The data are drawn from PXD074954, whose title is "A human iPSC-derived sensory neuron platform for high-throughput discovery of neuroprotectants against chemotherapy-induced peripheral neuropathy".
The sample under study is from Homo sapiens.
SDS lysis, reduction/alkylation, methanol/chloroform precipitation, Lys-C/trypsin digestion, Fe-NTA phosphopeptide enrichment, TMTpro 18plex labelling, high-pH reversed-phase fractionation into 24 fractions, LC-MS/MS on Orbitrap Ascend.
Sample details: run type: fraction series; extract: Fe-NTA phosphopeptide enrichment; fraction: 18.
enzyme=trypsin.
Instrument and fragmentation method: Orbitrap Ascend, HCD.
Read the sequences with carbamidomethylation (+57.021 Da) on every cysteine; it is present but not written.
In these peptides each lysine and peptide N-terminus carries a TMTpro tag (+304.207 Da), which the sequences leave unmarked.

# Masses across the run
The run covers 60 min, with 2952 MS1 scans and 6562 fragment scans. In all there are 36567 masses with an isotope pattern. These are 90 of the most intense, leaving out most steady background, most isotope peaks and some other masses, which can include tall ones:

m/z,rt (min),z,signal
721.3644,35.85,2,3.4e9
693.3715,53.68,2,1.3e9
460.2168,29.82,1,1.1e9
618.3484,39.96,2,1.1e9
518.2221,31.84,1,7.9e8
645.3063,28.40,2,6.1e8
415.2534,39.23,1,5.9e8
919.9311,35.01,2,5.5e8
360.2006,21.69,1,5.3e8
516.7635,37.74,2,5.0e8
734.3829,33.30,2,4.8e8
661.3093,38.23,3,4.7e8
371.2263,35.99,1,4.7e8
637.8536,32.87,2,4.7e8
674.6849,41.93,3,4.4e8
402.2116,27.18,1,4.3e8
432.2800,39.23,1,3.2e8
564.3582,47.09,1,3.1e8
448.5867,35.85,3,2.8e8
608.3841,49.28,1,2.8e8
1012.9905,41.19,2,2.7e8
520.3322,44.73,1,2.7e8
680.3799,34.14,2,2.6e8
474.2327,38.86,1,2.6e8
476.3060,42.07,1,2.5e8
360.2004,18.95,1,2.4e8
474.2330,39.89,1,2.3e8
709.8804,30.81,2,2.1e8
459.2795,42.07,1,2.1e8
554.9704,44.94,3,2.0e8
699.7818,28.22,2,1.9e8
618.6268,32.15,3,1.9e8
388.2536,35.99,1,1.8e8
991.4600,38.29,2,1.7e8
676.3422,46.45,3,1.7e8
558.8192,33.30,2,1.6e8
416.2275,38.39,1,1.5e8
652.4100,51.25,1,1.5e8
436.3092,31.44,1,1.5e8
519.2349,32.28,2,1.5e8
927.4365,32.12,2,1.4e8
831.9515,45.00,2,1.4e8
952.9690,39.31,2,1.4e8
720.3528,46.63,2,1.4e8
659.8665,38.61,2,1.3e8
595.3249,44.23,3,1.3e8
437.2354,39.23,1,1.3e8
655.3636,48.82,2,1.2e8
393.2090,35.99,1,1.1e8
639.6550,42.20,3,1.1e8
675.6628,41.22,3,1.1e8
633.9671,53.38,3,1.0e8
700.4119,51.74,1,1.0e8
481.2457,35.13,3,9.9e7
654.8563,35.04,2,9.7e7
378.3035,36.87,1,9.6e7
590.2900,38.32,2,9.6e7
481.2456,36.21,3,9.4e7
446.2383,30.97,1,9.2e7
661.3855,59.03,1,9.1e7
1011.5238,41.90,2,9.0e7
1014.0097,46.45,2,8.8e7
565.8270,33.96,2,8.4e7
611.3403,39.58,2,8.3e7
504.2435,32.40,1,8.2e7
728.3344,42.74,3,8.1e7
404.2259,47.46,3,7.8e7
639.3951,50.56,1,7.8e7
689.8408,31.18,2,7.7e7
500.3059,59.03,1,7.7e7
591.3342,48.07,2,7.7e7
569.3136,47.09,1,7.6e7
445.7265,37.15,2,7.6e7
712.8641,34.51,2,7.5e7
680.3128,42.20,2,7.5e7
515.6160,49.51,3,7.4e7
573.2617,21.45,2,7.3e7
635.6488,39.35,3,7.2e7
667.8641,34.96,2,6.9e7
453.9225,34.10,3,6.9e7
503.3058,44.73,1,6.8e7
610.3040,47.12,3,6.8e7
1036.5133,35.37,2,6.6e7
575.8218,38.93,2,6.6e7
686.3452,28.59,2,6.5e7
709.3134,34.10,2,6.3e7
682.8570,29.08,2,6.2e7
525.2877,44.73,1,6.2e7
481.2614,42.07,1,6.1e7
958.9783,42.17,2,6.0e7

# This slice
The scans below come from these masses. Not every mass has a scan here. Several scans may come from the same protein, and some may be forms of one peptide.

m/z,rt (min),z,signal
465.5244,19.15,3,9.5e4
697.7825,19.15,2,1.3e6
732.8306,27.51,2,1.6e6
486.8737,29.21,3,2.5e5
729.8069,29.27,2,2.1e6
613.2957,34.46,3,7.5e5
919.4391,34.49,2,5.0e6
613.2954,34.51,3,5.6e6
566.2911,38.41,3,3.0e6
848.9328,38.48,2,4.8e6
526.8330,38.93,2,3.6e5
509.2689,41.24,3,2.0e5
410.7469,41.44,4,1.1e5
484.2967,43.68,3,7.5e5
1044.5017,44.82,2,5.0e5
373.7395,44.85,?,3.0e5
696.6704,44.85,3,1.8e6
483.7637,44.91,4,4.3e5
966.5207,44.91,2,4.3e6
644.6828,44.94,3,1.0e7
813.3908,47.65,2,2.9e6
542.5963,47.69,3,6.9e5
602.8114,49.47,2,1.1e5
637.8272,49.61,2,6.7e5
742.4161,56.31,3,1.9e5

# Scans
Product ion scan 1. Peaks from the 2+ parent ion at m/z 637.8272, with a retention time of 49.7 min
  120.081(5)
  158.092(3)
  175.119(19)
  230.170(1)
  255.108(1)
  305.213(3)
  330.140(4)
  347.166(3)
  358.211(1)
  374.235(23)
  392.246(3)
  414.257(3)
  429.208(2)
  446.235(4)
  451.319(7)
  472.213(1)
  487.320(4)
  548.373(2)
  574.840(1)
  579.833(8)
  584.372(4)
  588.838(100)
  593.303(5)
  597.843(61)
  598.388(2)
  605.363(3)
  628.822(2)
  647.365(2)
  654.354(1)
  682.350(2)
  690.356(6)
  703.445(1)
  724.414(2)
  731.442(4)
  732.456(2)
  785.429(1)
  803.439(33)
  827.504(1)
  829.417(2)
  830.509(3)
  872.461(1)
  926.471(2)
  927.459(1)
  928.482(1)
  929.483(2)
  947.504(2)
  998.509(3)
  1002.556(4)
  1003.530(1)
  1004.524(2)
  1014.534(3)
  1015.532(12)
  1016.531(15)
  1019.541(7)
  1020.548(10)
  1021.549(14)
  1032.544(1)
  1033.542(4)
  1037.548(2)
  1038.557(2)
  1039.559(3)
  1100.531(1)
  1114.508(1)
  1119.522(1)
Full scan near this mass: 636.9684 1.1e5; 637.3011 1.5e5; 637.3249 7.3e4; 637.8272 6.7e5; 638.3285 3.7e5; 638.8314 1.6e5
Marked peaks:
588.838  precursor-H3PO4++
803.439  y7+
175.119  y1+
120.081  immonium F
593.303  y5+
1002.556  b7-H3PO4+
446.235  y4+
330.140  y3-NH3+
731.442  b4-H3PO4+
584.372  b3-H3PO4+
158.092  y1-NH3+
305.213  tag ion
830.509  b5-H3PO4+
347.166  y3+
628.822  precursor-H2O++
682.350  b3+
829.417  b4+
429.208  y4-NH3+
358.211  int PLF
654.354  a3+
1100.531  b7+
785.429  y7-H2O+
928.482  b5+
472.213  b1+
Possible peptides:
1. S[Phospho]PLFVGDR: 99%

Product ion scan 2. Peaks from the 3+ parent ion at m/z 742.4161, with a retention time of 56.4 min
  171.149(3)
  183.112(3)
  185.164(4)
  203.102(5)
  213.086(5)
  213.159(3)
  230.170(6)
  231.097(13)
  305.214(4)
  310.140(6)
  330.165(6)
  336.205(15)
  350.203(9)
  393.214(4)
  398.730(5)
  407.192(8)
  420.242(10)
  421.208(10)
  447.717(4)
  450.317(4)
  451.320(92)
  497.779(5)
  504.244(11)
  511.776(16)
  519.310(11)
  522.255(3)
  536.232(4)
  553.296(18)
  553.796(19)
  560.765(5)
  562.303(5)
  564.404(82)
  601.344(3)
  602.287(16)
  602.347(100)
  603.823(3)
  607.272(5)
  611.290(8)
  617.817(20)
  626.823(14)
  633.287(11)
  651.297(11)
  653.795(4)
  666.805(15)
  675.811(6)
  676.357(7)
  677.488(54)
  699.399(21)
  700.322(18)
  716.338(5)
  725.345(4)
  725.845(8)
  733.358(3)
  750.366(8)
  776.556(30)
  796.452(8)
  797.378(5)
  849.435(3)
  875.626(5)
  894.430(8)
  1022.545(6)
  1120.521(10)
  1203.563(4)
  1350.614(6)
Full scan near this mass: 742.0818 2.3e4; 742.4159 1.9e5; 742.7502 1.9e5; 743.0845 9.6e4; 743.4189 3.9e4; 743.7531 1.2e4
Marked peaks:
602.347  b3-H3PO4+
451.320  y1+
564.404  y2+
677.488  y3+
776.556  y4+
699.399  b4-H3PO4+
700.322  b3+
231.097  int ET
651.297  int PPPETE
519.310  b2+
420.242  b1+
1120.521  b7+
421.208  int PPPE
796.452  b5-H3PO4+
894.430  b5+
1022.545  b7-H3PO4+
330.165  int TEV
1350.614  b9+
203.102  int ET-CO
875.626  y5+
213.086  int ET-H2O
797.378  b4+
305.214  tag ion
1203.563  b8-H2O+
185.164  int VL-CO
213.159  int VL
522.255  int PPPET
Possible peptides:
1. DVT[Phospho]PPPETEVVLIK: 99%

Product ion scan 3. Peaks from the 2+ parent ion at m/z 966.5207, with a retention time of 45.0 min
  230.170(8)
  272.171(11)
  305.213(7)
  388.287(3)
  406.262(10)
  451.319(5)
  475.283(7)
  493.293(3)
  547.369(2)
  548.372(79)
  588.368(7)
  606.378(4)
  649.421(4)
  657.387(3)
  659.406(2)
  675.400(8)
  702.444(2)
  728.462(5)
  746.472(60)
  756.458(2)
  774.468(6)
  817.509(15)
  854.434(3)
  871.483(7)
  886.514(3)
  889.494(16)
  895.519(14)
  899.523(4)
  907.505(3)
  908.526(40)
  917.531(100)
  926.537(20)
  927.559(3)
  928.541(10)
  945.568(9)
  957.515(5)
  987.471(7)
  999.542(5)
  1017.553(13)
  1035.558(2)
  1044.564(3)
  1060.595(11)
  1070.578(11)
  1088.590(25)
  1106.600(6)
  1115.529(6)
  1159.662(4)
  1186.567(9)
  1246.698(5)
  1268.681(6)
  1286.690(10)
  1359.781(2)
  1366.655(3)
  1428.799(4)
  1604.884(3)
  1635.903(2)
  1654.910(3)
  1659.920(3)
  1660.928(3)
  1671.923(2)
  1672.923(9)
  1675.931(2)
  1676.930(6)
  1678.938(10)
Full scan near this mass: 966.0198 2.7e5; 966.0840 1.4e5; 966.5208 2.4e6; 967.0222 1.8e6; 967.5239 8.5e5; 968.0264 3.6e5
Marked peaks:
917.531  precursor-H3PO4++
548.372  y2+
746.472  y4+
1088.590  b8-H3PO4+
889.494  b6-H3PO4+
817.509  y5+
1017.553  b7-H3PO4+
1060.595  y7+
1286.690  b10-H3PO4+
406.262  b1+
928.541  y6-NH3+
1186.567  b8+
945.568  y6+
675.400  b4-H3PO4+
588.368  b3-H3PO4+
475.283  b2-H3PO4+
987.471  b6+
305.213  tag ion
774.468  b5-H3PO4+
1115.529  b7+
451.319  y1+
728.462  y4-H2O+
957.515  precursor-H2O++
1246.698  y9+
649.421  y3+
1159.662  y8+
1428.799  y11-H3PO4+
927.559  y6-H2O+
854.434  b5-H2O+
1366.655  b10-H2O+
1359.781  y10+
Possible peptides:
1. TS[Phospho]LSVDQAPTPK: 55%
2. TSLS[Phospho]VDQAPTPK: 40%
Localization is not certain.

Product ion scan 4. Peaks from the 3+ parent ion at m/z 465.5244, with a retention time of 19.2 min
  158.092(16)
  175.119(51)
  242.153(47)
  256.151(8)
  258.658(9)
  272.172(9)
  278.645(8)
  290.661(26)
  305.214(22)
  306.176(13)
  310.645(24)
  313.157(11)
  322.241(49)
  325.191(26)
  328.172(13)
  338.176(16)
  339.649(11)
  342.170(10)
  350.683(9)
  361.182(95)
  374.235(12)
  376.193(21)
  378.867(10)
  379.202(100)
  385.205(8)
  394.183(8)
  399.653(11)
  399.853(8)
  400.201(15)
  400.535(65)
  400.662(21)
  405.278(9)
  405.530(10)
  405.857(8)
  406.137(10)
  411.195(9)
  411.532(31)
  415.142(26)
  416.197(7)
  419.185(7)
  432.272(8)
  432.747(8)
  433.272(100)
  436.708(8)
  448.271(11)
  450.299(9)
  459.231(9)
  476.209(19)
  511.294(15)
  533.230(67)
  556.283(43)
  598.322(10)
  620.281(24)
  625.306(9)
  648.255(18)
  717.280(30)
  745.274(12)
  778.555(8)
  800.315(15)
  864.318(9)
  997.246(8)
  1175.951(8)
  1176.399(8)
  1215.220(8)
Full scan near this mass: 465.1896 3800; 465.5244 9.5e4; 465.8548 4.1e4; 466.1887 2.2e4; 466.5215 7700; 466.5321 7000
Marked peaks:
433.272  b1+
361.182  y3+
533.230  y5+
175.119  y1+
717.280  y7-H3PO4+
305.214  tag ion
476.209  y4+
648.255  y6+
158.092  y1-NH3+
405.278  a1+
864.318  y8-H3PO4+
Possible peptides:
1. QM[Oxidation]S[Phospho]DGDGER: 99%

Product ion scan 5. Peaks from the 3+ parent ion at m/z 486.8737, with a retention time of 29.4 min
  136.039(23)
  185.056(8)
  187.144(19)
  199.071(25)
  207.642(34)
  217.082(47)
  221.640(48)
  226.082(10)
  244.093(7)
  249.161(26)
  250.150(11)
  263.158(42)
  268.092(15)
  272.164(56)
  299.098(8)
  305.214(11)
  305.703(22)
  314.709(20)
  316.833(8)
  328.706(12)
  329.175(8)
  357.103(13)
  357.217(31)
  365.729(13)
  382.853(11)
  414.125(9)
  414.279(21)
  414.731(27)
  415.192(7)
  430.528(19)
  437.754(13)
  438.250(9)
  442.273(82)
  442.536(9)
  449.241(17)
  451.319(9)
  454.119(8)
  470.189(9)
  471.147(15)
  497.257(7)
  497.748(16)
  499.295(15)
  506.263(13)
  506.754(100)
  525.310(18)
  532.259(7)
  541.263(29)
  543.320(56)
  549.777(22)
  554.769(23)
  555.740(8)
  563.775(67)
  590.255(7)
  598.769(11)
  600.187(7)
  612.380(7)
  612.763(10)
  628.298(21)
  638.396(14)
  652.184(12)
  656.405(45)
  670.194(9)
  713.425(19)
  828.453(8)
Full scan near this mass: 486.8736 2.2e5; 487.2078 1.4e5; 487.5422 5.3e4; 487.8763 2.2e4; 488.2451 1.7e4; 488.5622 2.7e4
Marked peaks:
506.754  b7-H3PO4++
442.273  b1+
563.775  b8-H3PO4++
272.164  b2++
543.320  b2+
221.640  b1++
217.082  y2-H2O+
656.405  b3+
263.158  b2-H2O++
357.217  b4++
414.731  b5++
628.298  b9-H3PO4++
414.279  a1+
713.425  b4+
525.310  b2-H2O+
449.241  b6-H3PO4++
638.396  b3-H2O+
328.706  b3++
305.214  tag ion
612.763  b8++
226.082  int NE-H2O
555.740  b7++
828.453  b5+
244.093  int NE
Possible peptides:
1. HTLGDS[Phospho]DNES: 99%

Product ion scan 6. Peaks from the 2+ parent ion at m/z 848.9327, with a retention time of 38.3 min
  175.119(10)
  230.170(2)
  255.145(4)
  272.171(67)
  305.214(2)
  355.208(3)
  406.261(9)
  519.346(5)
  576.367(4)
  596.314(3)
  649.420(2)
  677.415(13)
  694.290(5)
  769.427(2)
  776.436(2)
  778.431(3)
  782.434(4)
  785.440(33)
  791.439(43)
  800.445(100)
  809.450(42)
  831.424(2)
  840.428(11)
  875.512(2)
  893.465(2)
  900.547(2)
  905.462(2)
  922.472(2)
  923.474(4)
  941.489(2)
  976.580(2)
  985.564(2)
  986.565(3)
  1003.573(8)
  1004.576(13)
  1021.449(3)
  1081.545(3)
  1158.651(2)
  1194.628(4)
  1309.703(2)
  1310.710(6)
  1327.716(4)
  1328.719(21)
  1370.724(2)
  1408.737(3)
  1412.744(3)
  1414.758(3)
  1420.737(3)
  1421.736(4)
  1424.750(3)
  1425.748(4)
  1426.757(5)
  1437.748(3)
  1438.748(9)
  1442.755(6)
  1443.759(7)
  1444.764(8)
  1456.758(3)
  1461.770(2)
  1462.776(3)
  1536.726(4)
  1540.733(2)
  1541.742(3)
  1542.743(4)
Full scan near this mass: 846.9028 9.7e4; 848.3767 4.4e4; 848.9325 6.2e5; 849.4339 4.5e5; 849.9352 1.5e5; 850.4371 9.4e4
Marked peaks:
272.171  y2+
677.415  b4+
175.119  y1+
406.261  b1+
1003.573  b7+
519.346  b2+
694.290  y6+
576.367  b3+
1327.716  b11-H3PO4+
255.145  y2-NH3+
596.314  y6-H3PO4+
355.208  y3-H3PO4+
649.420  a4+
922.472  y9-H3PO4+
305.214  tag ion
875.512  b6+
985.564  b7-H2O+
Possible peptides:
1. TLGTPTQPGST[Phospho]PR: 95%

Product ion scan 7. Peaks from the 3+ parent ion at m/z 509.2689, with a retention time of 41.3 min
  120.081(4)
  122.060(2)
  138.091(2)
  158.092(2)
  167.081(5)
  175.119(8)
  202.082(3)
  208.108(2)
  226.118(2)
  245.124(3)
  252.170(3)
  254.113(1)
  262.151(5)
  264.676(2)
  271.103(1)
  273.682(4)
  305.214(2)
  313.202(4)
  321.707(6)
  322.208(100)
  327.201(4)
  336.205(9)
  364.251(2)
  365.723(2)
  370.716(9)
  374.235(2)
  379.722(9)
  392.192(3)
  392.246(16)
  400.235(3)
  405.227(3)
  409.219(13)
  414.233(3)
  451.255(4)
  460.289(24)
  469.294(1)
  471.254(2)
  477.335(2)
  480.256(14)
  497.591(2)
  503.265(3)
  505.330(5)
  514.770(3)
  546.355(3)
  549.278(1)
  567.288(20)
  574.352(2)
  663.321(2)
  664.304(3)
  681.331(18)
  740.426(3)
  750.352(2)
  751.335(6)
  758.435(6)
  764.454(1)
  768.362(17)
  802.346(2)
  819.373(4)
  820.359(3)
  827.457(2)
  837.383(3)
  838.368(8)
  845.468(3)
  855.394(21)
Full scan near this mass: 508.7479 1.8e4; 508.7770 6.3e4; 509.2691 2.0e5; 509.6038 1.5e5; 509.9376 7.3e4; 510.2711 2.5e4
Marked peaks:
855.394  y8+
567.288  y5+
681.331  y6+
768.362  y7+
392.246  b1+
480.256  y4+
409.219  y3+
838.368  y8-NH3+
175.119  y1+
758.435  b5+
751.335  y7-NH3+
262.151  y2+
167.081  int S[Dehydrated]P
505.330  b2+
120.081  immonium F
245.124  y2-NH3+
664.304  y6-NH3+
202.082  int SN
392.192  y3-NH3+
837.383  y8-H2O+
503.265  precursor-H2O+++
740.426  b5-H2O+
845.468  b6+
546.355  a3+
827.457  b6-H2O+
574.352  b3+
305.214  tag ion
663.321  y6-H2O+
158.092  y1-NH3+
750.352  y7-H2O+
364.251  a1+
477.335  a2+
254.113  int S[Dehydrated]PS
549.278  y5-H2O+
Possible peptides:
1. SLS[Dehydrated]PSSNSAFSR: 75%
2. SLSPS[Dehydrated]SNSAFSR: 10%
Localization is not certain.

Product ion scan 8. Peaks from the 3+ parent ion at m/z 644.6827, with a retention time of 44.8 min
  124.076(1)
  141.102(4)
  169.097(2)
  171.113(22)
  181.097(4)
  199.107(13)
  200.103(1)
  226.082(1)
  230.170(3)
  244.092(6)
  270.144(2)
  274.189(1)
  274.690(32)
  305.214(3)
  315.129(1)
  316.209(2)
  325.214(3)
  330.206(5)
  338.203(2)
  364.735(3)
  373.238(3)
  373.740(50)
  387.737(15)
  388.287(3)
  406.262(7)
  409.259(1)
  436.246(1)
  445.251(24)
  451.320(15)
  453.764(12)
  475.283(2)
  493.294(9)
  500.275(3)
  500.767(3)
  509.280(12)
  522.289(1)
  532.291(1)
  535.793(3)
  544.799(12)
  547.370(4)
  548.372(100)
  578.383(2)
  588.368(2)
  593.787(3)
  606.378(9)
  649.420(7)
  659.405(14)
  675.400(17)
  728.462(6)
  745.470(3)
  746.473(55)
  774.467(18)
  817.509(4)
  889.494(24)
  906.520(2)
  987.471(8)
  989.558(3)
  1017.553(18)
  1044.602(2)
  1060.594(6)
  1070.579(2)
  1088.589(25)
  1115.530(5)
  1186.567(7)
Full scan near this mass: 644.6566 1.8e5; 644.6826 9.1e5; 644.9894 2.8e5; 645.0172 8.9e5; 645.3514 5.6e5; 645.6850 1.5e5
Marked peaks:
548.372  y2+
746.473  y4+
373.740  y4++
274.690  y2++
1088.589  b8-H3PO4+
889.494  b6-H3PO4+
171.113  int PT-CO
774.467  b5-H3PO4+
1017.553  b7-H3PO4+
675.400  b4-H3PO4+
451.320  y1+
199.107  int PT
493.294  b2+
606.378  b3+
987.471  b6+
649.420  y3+
406.262  b1+
1186.567  b8+
244.092  int DQ
728.462  y4-H2O+
1060.594  y7+
1115.530  b7+
141.102  int AP-CO
817.509  y5+
181.097  int PT-H2O
325.214  y3++
364.735  y4-H2O++
305.214  tag ion
270.144  int APT
588.368  b3-H2O+
169.097  int AP
578.383  a3+
475.283  b2-H2O+
316.209  y3-H2O++
315.129  int DQA
200.103  int QA
409.259  y5++
522.289  y7-NH3++
Possible peptides:
1. TSLS[Phospho]VDQAPTPK: 99%

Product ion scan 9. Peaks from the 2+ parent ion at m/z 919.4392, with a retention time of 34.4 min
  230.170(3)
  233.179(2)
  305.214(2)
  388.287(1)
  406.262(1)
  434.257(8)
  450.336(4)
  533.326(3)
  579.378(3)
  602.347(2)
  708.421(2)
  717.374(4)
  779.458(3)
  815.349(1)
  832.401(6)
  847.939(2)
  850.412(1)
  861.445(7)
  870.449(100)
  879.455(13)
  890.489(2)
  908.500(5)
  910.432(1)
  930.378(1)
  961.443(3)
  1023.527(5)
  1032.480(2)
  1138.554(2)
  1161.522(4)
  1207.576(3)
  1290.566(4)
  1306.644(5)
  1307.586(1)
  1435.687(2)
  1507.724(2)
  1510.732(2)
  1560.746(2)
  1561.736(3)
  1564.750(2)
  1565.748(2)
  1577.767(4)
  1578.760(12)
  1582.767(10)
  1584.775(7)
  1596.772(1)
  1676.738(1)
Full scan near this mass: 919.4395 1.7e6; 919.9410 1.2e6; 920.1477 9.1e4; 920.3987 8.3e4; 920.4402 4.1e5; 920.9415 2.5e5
Marked peaks:
832.401  y4+
1161.522  y7+
961.443  y5+
1032.480  y6+
Possible peptides:
1. EENEAES[Phospho]DVK: 98%

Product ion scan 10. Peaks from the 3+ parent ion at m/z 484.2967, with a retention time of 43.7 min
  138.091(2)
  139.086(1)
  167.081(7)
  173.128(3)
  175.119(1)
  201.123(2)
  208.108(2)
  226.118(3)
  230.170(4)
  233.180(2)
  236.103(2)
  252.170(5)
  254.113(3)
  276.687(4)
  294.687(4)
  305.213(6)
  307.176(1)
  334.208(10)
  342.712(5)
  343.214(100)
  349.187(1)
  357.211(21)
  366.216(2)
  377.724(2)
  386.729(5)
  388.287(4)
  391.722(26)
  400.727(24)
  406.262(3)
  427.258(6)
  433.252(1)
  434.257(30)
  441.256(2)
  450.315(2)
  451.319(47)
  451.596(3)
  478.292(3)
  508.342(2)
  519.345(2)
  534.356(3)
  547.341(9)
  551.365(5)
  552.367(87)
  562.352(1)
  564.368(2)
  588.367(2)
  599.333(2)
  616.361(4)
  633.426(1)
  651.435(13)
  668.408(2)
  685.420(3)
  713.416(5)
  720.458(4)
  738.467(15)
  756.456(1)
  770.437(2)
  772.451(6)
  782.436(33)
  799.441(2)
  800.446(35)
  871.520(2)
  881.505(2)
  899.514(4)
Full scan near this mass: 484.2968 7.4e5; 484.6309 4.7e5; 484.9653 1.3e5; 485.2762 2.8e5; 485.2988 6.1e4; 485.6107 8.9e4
Marked peaks:
552.367  y2+
451.319  y1+
800.446  b5+
782.436  b5-H2O+
434.257  b1+
738.467  y4+
651.435  y3+
547.341  b2+
167.081  int S[Dehydrated]P
305.213  tag ion
772.451  a5+
713.416  b4+
276.687  y2++
616.361  b3+
899.514  b6+
720.458  y4-H2O+
478.292  precursor-H2O+++
254.113  int S[Dehydrated]PS
173.128  int VT-CO
685.420  a4+
406.262  a1+
534.356  y2-H2O+
871.520  a6+
236.103  int S[Dehydrated]PS-H2O
201.123  int VT
519.345  a2+
881.505  b6-H2O+
588.367  a3+
633.426  y3-H2O+
139.086  int S[Dehydrated]P-CO
Possible peptides:
1. EIS[Dehydrated]PSVTK: 85%

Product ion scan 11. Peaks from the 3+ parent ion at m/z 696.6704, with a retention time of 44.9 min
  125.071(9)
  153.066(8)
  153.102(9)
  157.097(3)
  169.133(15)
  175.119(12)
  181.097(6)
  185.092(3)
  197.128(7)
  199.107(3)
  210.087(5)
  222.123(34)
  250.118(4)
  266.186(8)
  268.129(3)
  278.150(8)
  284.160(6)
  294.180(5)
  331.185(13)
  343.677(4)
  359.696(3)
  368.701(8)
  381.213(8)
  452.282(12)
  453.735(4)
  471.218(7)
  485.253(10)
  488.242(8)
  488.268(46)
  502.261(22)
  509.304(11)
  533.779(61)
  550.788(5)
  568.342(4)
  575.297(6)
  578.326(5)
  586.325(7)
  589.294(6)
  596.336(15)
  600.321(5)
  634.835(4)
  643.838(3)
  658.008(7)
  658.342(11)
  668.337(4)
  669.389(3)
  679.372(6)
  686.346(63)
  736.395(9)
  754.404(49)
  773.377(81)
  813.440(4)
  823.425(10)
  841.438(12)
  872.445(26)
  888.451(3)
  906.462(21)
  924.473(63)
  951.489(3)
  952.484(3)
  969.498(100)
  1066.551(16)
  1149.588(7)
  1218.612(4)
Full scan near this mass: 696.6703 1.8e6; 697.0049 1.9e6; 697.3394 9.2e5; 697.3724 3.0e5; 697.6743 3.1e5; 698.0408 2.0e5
Marked peaks:
969.498  y9+
773.377  y7+
686.346  y6+
924.473  b7-H3PO4+
533.779  y10++
754.404  b5+
872.445  y8+
1066.551  y10+
169.133  int PV-CO
596.336  b3+
175.119  y1+
452.282  b1+
841.438  b6+
509.304  b2+
823.425  b6-H2O+
485.253  y9++
736.395  b5-H2O+
381.213  int PPVS
488.242  y4+
471.218  y4-NH3+
1149.588  y11-H3PO4+
197.128  int PV
575.297  y11-H3PO4++
181.097  int PT-H2O
284.160  int PVS
679.372  b4-H2O+
589.294  y5+
294.180  int PPV
578.326  b3-H2O+
813.440  a6+
668.337  y6-H2O+
568.342  a3+
343.677  y6++
951.489  y9-H2O+
185.092  int SP
157.097  int SP-CO
199.107  int PT
Possible peptides:
1. FGSTGST[Phospho]PPVSPTPSER: 99%

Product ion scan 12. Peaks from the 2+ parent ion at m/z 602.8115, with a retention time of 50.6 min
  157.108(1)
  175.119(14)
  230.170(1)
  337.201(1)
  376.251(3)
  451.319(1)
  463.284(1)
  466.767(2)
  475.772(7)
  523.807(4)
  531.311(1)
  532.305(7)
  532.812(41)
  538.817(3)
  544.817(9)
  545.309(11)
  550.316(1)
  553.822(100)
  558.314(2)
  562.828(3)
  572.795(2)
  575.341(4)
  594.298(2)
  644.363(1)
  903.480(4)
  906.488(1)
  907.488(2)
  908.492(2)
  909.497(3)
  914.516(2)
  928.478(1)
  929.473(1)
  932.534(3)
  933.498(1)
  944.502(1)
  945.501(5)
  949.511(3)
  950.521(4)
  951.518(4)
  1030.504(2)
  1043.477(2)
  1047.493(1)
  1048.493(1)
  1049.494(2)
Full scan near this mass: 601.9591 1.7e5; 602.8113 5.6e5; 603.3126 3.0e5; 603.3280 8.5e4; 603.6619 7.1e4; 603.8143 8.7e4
Marked peaks:
553.822  precursor-H3PO4++
175.119  y1+
532.305  b3-H3PO4+
575.341  y4+
932.534  b6-H3PO4+
376.251  b1+
466.767  b6-H3PO4++
594.298  precursor-NH3++
1030.504  b6+
558.314  y4-NH3+
463.284  b2+
644.363  y5-H3PO4+
157.108  y1-H2O+
Possible peptides:
1. ASS[Phospho]PFRR: 60%

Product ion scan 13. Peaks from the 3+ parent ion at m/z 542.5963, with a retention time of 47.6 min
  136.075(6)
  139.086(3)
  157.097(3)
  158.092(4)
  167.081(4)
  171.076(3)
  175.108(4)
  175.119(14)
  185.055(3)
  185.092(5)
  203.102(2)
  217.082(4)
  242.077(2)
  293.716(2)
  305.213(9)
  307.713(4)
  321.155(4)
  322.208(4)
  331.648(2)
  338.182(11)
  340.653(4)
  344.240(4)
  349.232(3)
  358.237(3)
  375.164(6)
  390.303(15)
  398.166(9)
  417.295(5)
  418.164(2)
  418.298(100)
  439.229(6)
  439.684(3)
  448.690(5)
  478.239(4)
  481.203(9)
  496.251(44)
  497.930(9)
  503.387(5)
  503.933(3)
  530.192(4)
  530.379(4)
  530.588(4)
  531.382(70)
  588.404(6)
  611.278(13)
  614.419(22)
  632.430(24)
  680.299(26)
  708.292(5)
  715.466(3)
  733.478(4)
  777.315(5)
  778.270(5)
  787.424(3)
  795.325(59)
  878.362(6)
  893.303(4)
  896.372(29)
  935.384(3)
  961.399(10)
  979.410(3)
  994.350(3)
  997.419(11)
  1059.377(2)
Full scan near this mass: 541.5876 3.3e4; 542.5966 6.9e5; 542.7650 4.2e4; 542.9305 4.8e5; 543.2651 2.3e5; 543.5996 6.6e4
Marked peaks:
418.298  b1+
531.382  b2+
795.325  y7-H3PO4+
496.251  y4+
896.372  y8-H3PO4+
680.299  y6-H3PO4+
632.430  b3+
614.419  b3-H2O+
390.303  a1+
175.119  y1+
611.278  y5+
997.419  y9-H3PO4+
338.182  y2+
305.213  tag ion
398.166  y7-H3PO4++
439.229  y3+
136.075  immonium Y
503.387  a2+
778.270  y6+
448.690  y8-H3PO4++
185.092  int TT-H2O
217.082  int TD
478.239  y4-H2O+
175.108  int TT-CO
321.155  y2-NH3+
733.478  b4+
893.303  y7+
340.653  y6-H3PO4++
158.092  y1-NH3+
715.466  b4-H2O+
994.350  y8+
203.102  int TT
Possible peptides:
1. LITTDS[Phospho]DGTYR: 99%

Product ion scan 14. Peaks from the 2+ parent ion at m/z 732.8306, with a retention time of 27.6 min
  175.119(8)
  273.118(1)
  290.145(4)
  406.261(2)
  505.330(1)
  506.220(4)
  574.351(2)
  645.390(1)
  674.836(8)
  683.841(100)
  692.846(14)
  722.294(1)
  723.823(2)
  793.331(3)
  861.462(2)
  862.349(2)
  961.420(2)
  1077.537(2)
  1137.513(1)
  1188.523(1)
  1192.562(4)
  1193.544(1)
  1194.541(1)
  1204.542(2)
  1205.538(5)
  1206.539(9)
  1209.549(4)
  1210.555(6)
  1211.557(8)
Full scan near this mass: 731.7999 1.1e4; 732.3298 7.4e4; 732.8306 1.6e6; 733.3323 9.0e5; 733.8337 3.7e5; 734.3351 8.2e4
Marked peaks:
683.841  precursor-H3PO4++
175.119  y1+
290.145  y2+
1192.562  b9-H3PO4+
506.220  y4+
793.331  y7+
574.351  b3-H3PO4+
406.261  b1+
961.420  y9-H3PO4+
861.462  b6-H3PO4+
1077.537  b8-H3PO4+
723.823  precursor-H2O++
862.349  y8-H3PO4+
505.330  b2+
645.390  b4-H3PO4+
273.118  y2-NH3+
722.294  y6+
Possible peptides:
1. TVS[Phospho]ASESEDR: 99%

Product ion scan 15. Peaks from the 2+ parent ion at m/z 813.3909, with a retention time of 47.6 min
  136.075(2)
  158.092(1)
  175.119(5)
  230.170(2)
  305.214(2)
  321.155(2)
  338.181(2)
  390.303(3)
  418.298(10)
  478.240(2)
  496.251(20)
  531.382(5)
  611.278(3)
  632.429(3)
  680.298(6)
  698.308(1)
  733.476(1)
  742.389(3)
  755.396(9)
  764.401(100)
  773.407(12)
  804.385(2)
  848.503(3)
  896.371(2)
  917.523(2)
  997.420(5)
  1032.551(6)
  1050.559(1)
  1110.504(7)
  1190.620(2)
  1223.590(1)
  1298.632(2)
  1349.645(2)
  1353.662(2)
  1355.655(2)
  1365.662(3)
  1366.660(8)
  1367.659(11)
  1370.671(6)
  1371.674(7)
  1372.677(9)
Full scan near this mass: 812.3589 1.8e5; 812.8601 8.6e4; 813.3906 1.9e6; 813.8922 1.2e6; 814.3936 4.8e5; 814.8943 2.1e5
Same neutral mass as scan 13, at another charge and at about the same time. Recurring here: that scan's b1+, b2+, b3+, b4+, y1+, y2+, y4+ and y5+.
Marked peaks:
764.401  precursor-H3PO4++
496.251  y4+
418.298  b1+
1110.504  y10-H3PO4+
1032.551  b7-H3PO4+
680.298  y6-H3PO4+
997.420  y9-H3PO4+
531.382  b2+
175.119  y1+
848.503  b5+
611.278  y5+
390.303  a1+
632.429  b3+
804.385  precursor-H2O++
136.075  immonium Y
305.214  tag ion
478.240  y4-H2O+
338.181  y2+
321.155  y2-NH3+
917.523  b6-H3PO4+
896.371  y8-H3PO4+
1190.620  b9-H3PO4+
158.092  y1-NH3+
733.476  b4+
Possible peptides:
1. LITTDS[Phospho]DGTYR: 99%

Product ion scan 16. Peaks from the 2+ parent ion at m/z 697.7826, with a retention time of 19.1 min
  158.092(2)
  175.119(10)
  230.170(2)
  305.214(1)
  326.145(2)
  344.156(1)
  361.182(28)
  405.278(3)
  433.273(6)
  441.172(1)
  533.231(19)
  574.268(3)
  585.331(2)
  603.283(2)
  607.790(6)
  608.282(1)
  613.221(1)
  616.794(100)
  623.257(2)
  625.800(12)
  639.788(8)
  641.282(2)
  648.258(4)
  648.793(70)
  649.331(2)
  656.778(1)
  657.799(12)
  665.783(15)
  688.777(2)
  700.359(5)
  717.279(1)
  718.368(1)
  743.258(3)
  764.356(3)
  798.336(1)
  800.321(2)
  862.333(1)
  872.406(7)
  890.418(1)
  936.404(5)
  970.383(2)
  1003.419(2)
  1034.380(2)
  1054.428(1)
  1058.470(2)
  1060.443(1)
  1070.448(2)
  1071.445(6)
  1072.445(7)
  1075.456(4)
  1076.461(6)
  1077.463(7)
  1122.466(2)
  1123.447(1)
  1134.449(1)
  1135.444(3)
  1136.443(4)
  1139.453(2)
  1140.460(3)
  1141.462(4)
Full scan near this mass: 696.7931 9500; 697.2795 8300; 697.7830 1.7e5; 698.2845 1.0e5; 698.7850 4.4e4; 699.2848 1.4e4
The same neutral mass as scan 4, in a different charge state and at about the same time. Recurring here: scan 4's b1+, y1+, y3+, y5+ and y6+.
Marked peaks:
648.793  precursor-H3PO4++
361.182  y3+
533.231  y5+
665.783  precursor-CH4SO++
175.119  y1+
433.273  b1+
936.404  b6-H3PO4+
648.258  y6+
405.278  a1+
764.356  b4-H3PO4+
158.092  y1-NH3+
1034.380  b6+
688.777  precursor-H2O++
1122.466  b8-H3PO4+
649.331  b3-H3PO4+
970.383  b6-CH4SO+
862.333  b4+
798.336  b4-CH4SO+
717.279  y7-H3PO4+
344.156  y3-NH3+
305.214  tag ion
Possible peptides:
1. QM[Oxidation]S[Phospho]DGDGER: 99%

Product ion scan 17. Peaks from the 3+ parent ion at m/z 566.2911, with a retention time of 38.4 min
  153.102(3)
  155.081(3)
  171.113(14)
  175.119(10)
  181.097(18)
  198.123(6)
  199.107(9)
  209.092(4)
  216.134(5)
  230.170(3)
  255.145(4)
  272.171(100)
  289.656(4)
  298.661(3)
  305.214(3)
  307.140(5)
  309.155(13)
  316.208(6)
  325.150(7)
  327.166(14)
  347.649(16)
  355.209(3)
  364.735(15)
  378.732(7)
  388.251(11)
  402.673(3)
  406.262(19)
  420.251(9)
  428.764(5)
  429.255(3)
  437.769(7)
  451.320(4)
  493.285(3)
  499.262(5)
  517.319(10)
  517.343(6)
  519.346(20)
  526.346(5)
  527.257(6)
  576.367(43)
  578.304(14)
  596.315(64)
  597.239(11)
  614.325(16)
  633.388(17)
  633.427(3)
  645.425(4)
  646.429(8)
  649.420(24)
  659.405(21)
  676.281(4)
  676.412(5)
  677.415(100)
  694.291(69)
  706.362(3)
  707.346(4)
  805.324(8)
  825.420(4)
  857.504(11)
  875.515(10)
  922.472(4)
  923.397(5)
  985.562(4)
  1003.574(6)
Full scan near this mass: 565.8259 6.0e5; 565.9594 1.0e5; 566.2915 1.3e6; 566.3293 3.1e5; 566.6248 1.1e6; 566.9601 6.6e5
Same neutral mass as scan 6, at another charge and at about the same time. The peaks in common include scan 6's b2+, b3+, b4+, b6+, b7+, y1+, y2+ and y6+.
Marked peaks:
272.171  y2+
677.415  b4+
694.291  y6+
596.315  y6-H3PO4+
576.367  b3+
649.420  a4+
659.405  b4-H2O+
519.346  b2+
406.262  b1+
181.097  int TP-H2O
347.649  y6++
327.166  int PTQ
171.113  int LG
309.155  int PTQ-H2O
597.239  y5+
857.504  b6-H2O+
175.119  y1+
875.515  b6+
199.107  int TP
805.324  y7-NH3+
1003.574  b7+
499.262  y5-H3PO4+
923.397  y8+
922.472  y9-H3PO4+
255.145  y2-NH3+
825.420  y8-H3PO4+
985.562  b7-H2O+
676.281  y6-H2O+
402.673  y7-H2O++
155.081  int PG
298.661  y6-H3PO4++
305.214  tag ion
355.209  y3-H3PO4+
Possible peptides:
1. TLGTPTQPGST[Phospho]PR: 95%
2. TLGTPTQPGS[Phospho]TPR: 5%
Localization is not certain.

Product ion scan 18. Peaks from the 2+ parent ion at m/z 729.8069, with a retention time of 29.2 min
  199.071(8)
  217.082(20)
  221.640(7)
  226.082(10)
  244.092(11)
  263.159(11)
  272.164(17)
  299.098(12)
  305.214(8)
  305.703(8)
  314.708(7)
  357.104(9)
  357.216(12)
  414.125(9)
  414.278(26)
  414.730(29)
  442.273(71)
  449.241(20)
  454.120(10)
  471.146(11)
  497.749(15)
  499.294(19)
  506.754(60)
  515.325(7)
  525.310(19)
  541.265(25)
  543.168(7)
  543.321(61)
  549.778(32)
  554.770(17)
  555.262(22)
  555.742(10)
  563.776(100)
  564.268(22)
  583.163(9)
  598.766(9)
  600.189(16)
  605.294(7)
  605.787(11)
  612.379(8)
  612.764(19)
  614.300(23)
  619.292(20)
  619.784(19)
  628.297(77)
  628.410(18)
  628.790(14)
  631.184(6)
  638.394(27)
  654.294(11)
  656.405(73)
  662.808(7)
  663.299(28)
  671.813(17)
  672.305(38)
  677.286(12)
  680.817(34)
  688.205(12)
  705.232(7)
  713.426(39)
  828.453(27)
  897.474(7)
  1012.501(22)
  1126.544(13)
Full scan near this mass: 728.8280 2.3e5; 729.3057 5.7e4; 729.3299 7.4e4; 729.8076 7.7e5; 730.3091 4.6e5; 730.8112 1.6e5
The same neutral mass as scan 5, in a different charge state and at about the same time. The peaks in common include that scan's b1+, b2+, b3+, b4+, b5+, b5++, b7++ and b8++.
Marked peaks:
563.776  b8-H3PO4++
628.297  b9-H3PO4++
656.405  b3+
442.273  b1+
543.321  b2+
506.754  b7-H3PO4++
713.426  b4+
680.817  precursor-H3PO4++
414.730  b5++
828.453  b5+
638.394  b3-H2O+
414.278  a1+
1012.501  b7-H3PO4+
449.241  b6-H3PO4++
217.082  y2-H2O+
612.764  b8++
525.310  b2-H2O+
628.410  a3+
1126.544  b8-H3PO4+
677.286  b9++
244.092  int NE
555.742  b7++
226.082  int NE-H2O
305.214  tag ion
897.474  b6-H3PO4+
515.325  a2+
705.232  y7-H3PO4+
Possible peptides:
1. HTLGDS[Phospho]DNES: 99%

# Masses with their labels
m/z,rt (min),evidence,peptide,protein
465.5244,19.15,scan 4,QM[Oxidation]S[Phospho]DGDGER,JCAD
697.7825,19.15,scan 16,QM[Oxidation]S[Phospho]DGDGER,JCAD
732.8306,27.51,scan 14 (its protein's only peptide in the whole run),TVS[Phospho]ASESEDR,CCPG1 (rests on one peptide)
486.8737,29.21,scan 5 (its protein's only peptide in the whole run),HTLGDS[Phospho]DNES,FTH1 (rests on one peptide)
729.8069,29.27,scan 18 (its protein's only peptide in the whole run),HTLGDS[Phospho]DNES,FTH1 (rests on one peptide)
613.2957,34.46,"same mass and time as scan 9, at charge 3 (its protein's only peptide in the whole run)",EENEAES[Phospho]DVK,PRIM1 (rests on one peptide)
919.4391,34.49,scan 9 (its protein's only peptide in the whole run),EENEAES[Phospho]DVK,PRIM1 (rests on one peptide)
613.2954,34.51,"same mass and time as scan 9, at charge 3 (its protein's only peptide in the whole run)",EENEAES[Phospho]DVK,PRIM1 (rests on one peptide)
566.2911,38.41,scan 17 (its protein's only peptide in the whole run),TLGTPTQPGST[Phospho]PR (site uncertain),NUP35 (rests on one peptide)
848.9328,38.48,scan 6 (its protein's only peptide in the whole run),TLGTPTQPGST[Phospho]PR,NUP35 (rests on one peptide)
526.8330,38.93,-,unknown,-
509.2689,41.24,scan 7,SLS[Dehydrated]PSSNSAFSR (site uncertain),JCAD
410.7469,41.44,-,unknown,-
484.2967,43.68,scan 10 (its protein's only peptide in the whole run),EIS[Dehydrated]PSVTK,RYBP (rests on one peptide)
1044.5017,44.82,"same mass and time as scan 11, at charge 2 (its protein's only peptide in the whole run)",FGSTGST[Phospho]PPVSPTPSER,MRTFA (rests on one peptide)
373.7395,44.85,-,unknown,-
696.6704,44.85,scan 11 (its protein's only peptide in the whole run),FGSTGST[Phospho]PPVSPTPSER,MRTFA (rests on one peptide)
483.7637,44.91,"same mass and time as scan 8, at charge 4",TSLS[Phospho]VDQAPTPK,JCAD
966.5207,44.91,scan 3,TS[Phospho]LSVDQAPTPK (site uncertain),JCAD
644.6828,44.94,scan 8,TSLS[Phospho]VDQAPTPK,JCAD
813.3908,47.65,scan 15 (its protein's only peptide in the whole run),LITTDS[Phospho]DGTYR,KIAA1549 (rests on one peptide)
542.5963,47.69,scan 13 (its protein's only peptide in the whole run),LITTDS[Phospho]DGTYR,KIAA1549 (rests on one peptide)
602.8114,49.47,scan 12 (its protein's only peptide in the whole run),ASS[Phospho]PFRR (uncertain),"NOLC1, if the peptide is right (rests on one peptide)"
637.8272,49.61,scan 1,S[Phospho]PLFVGDR,JCAD
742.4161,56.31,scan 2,DVT[Phospho]PPPETEVVLIK,MAP4

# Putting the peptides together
- Scans 1, 3, 4, 7, 8 and 16: 4 peptides of Junctional cadherin 5-associated protein (JCAD, Q9P266). These scans cover residues 198-206, 755-778 and 1156-1163 of its 1359 residues.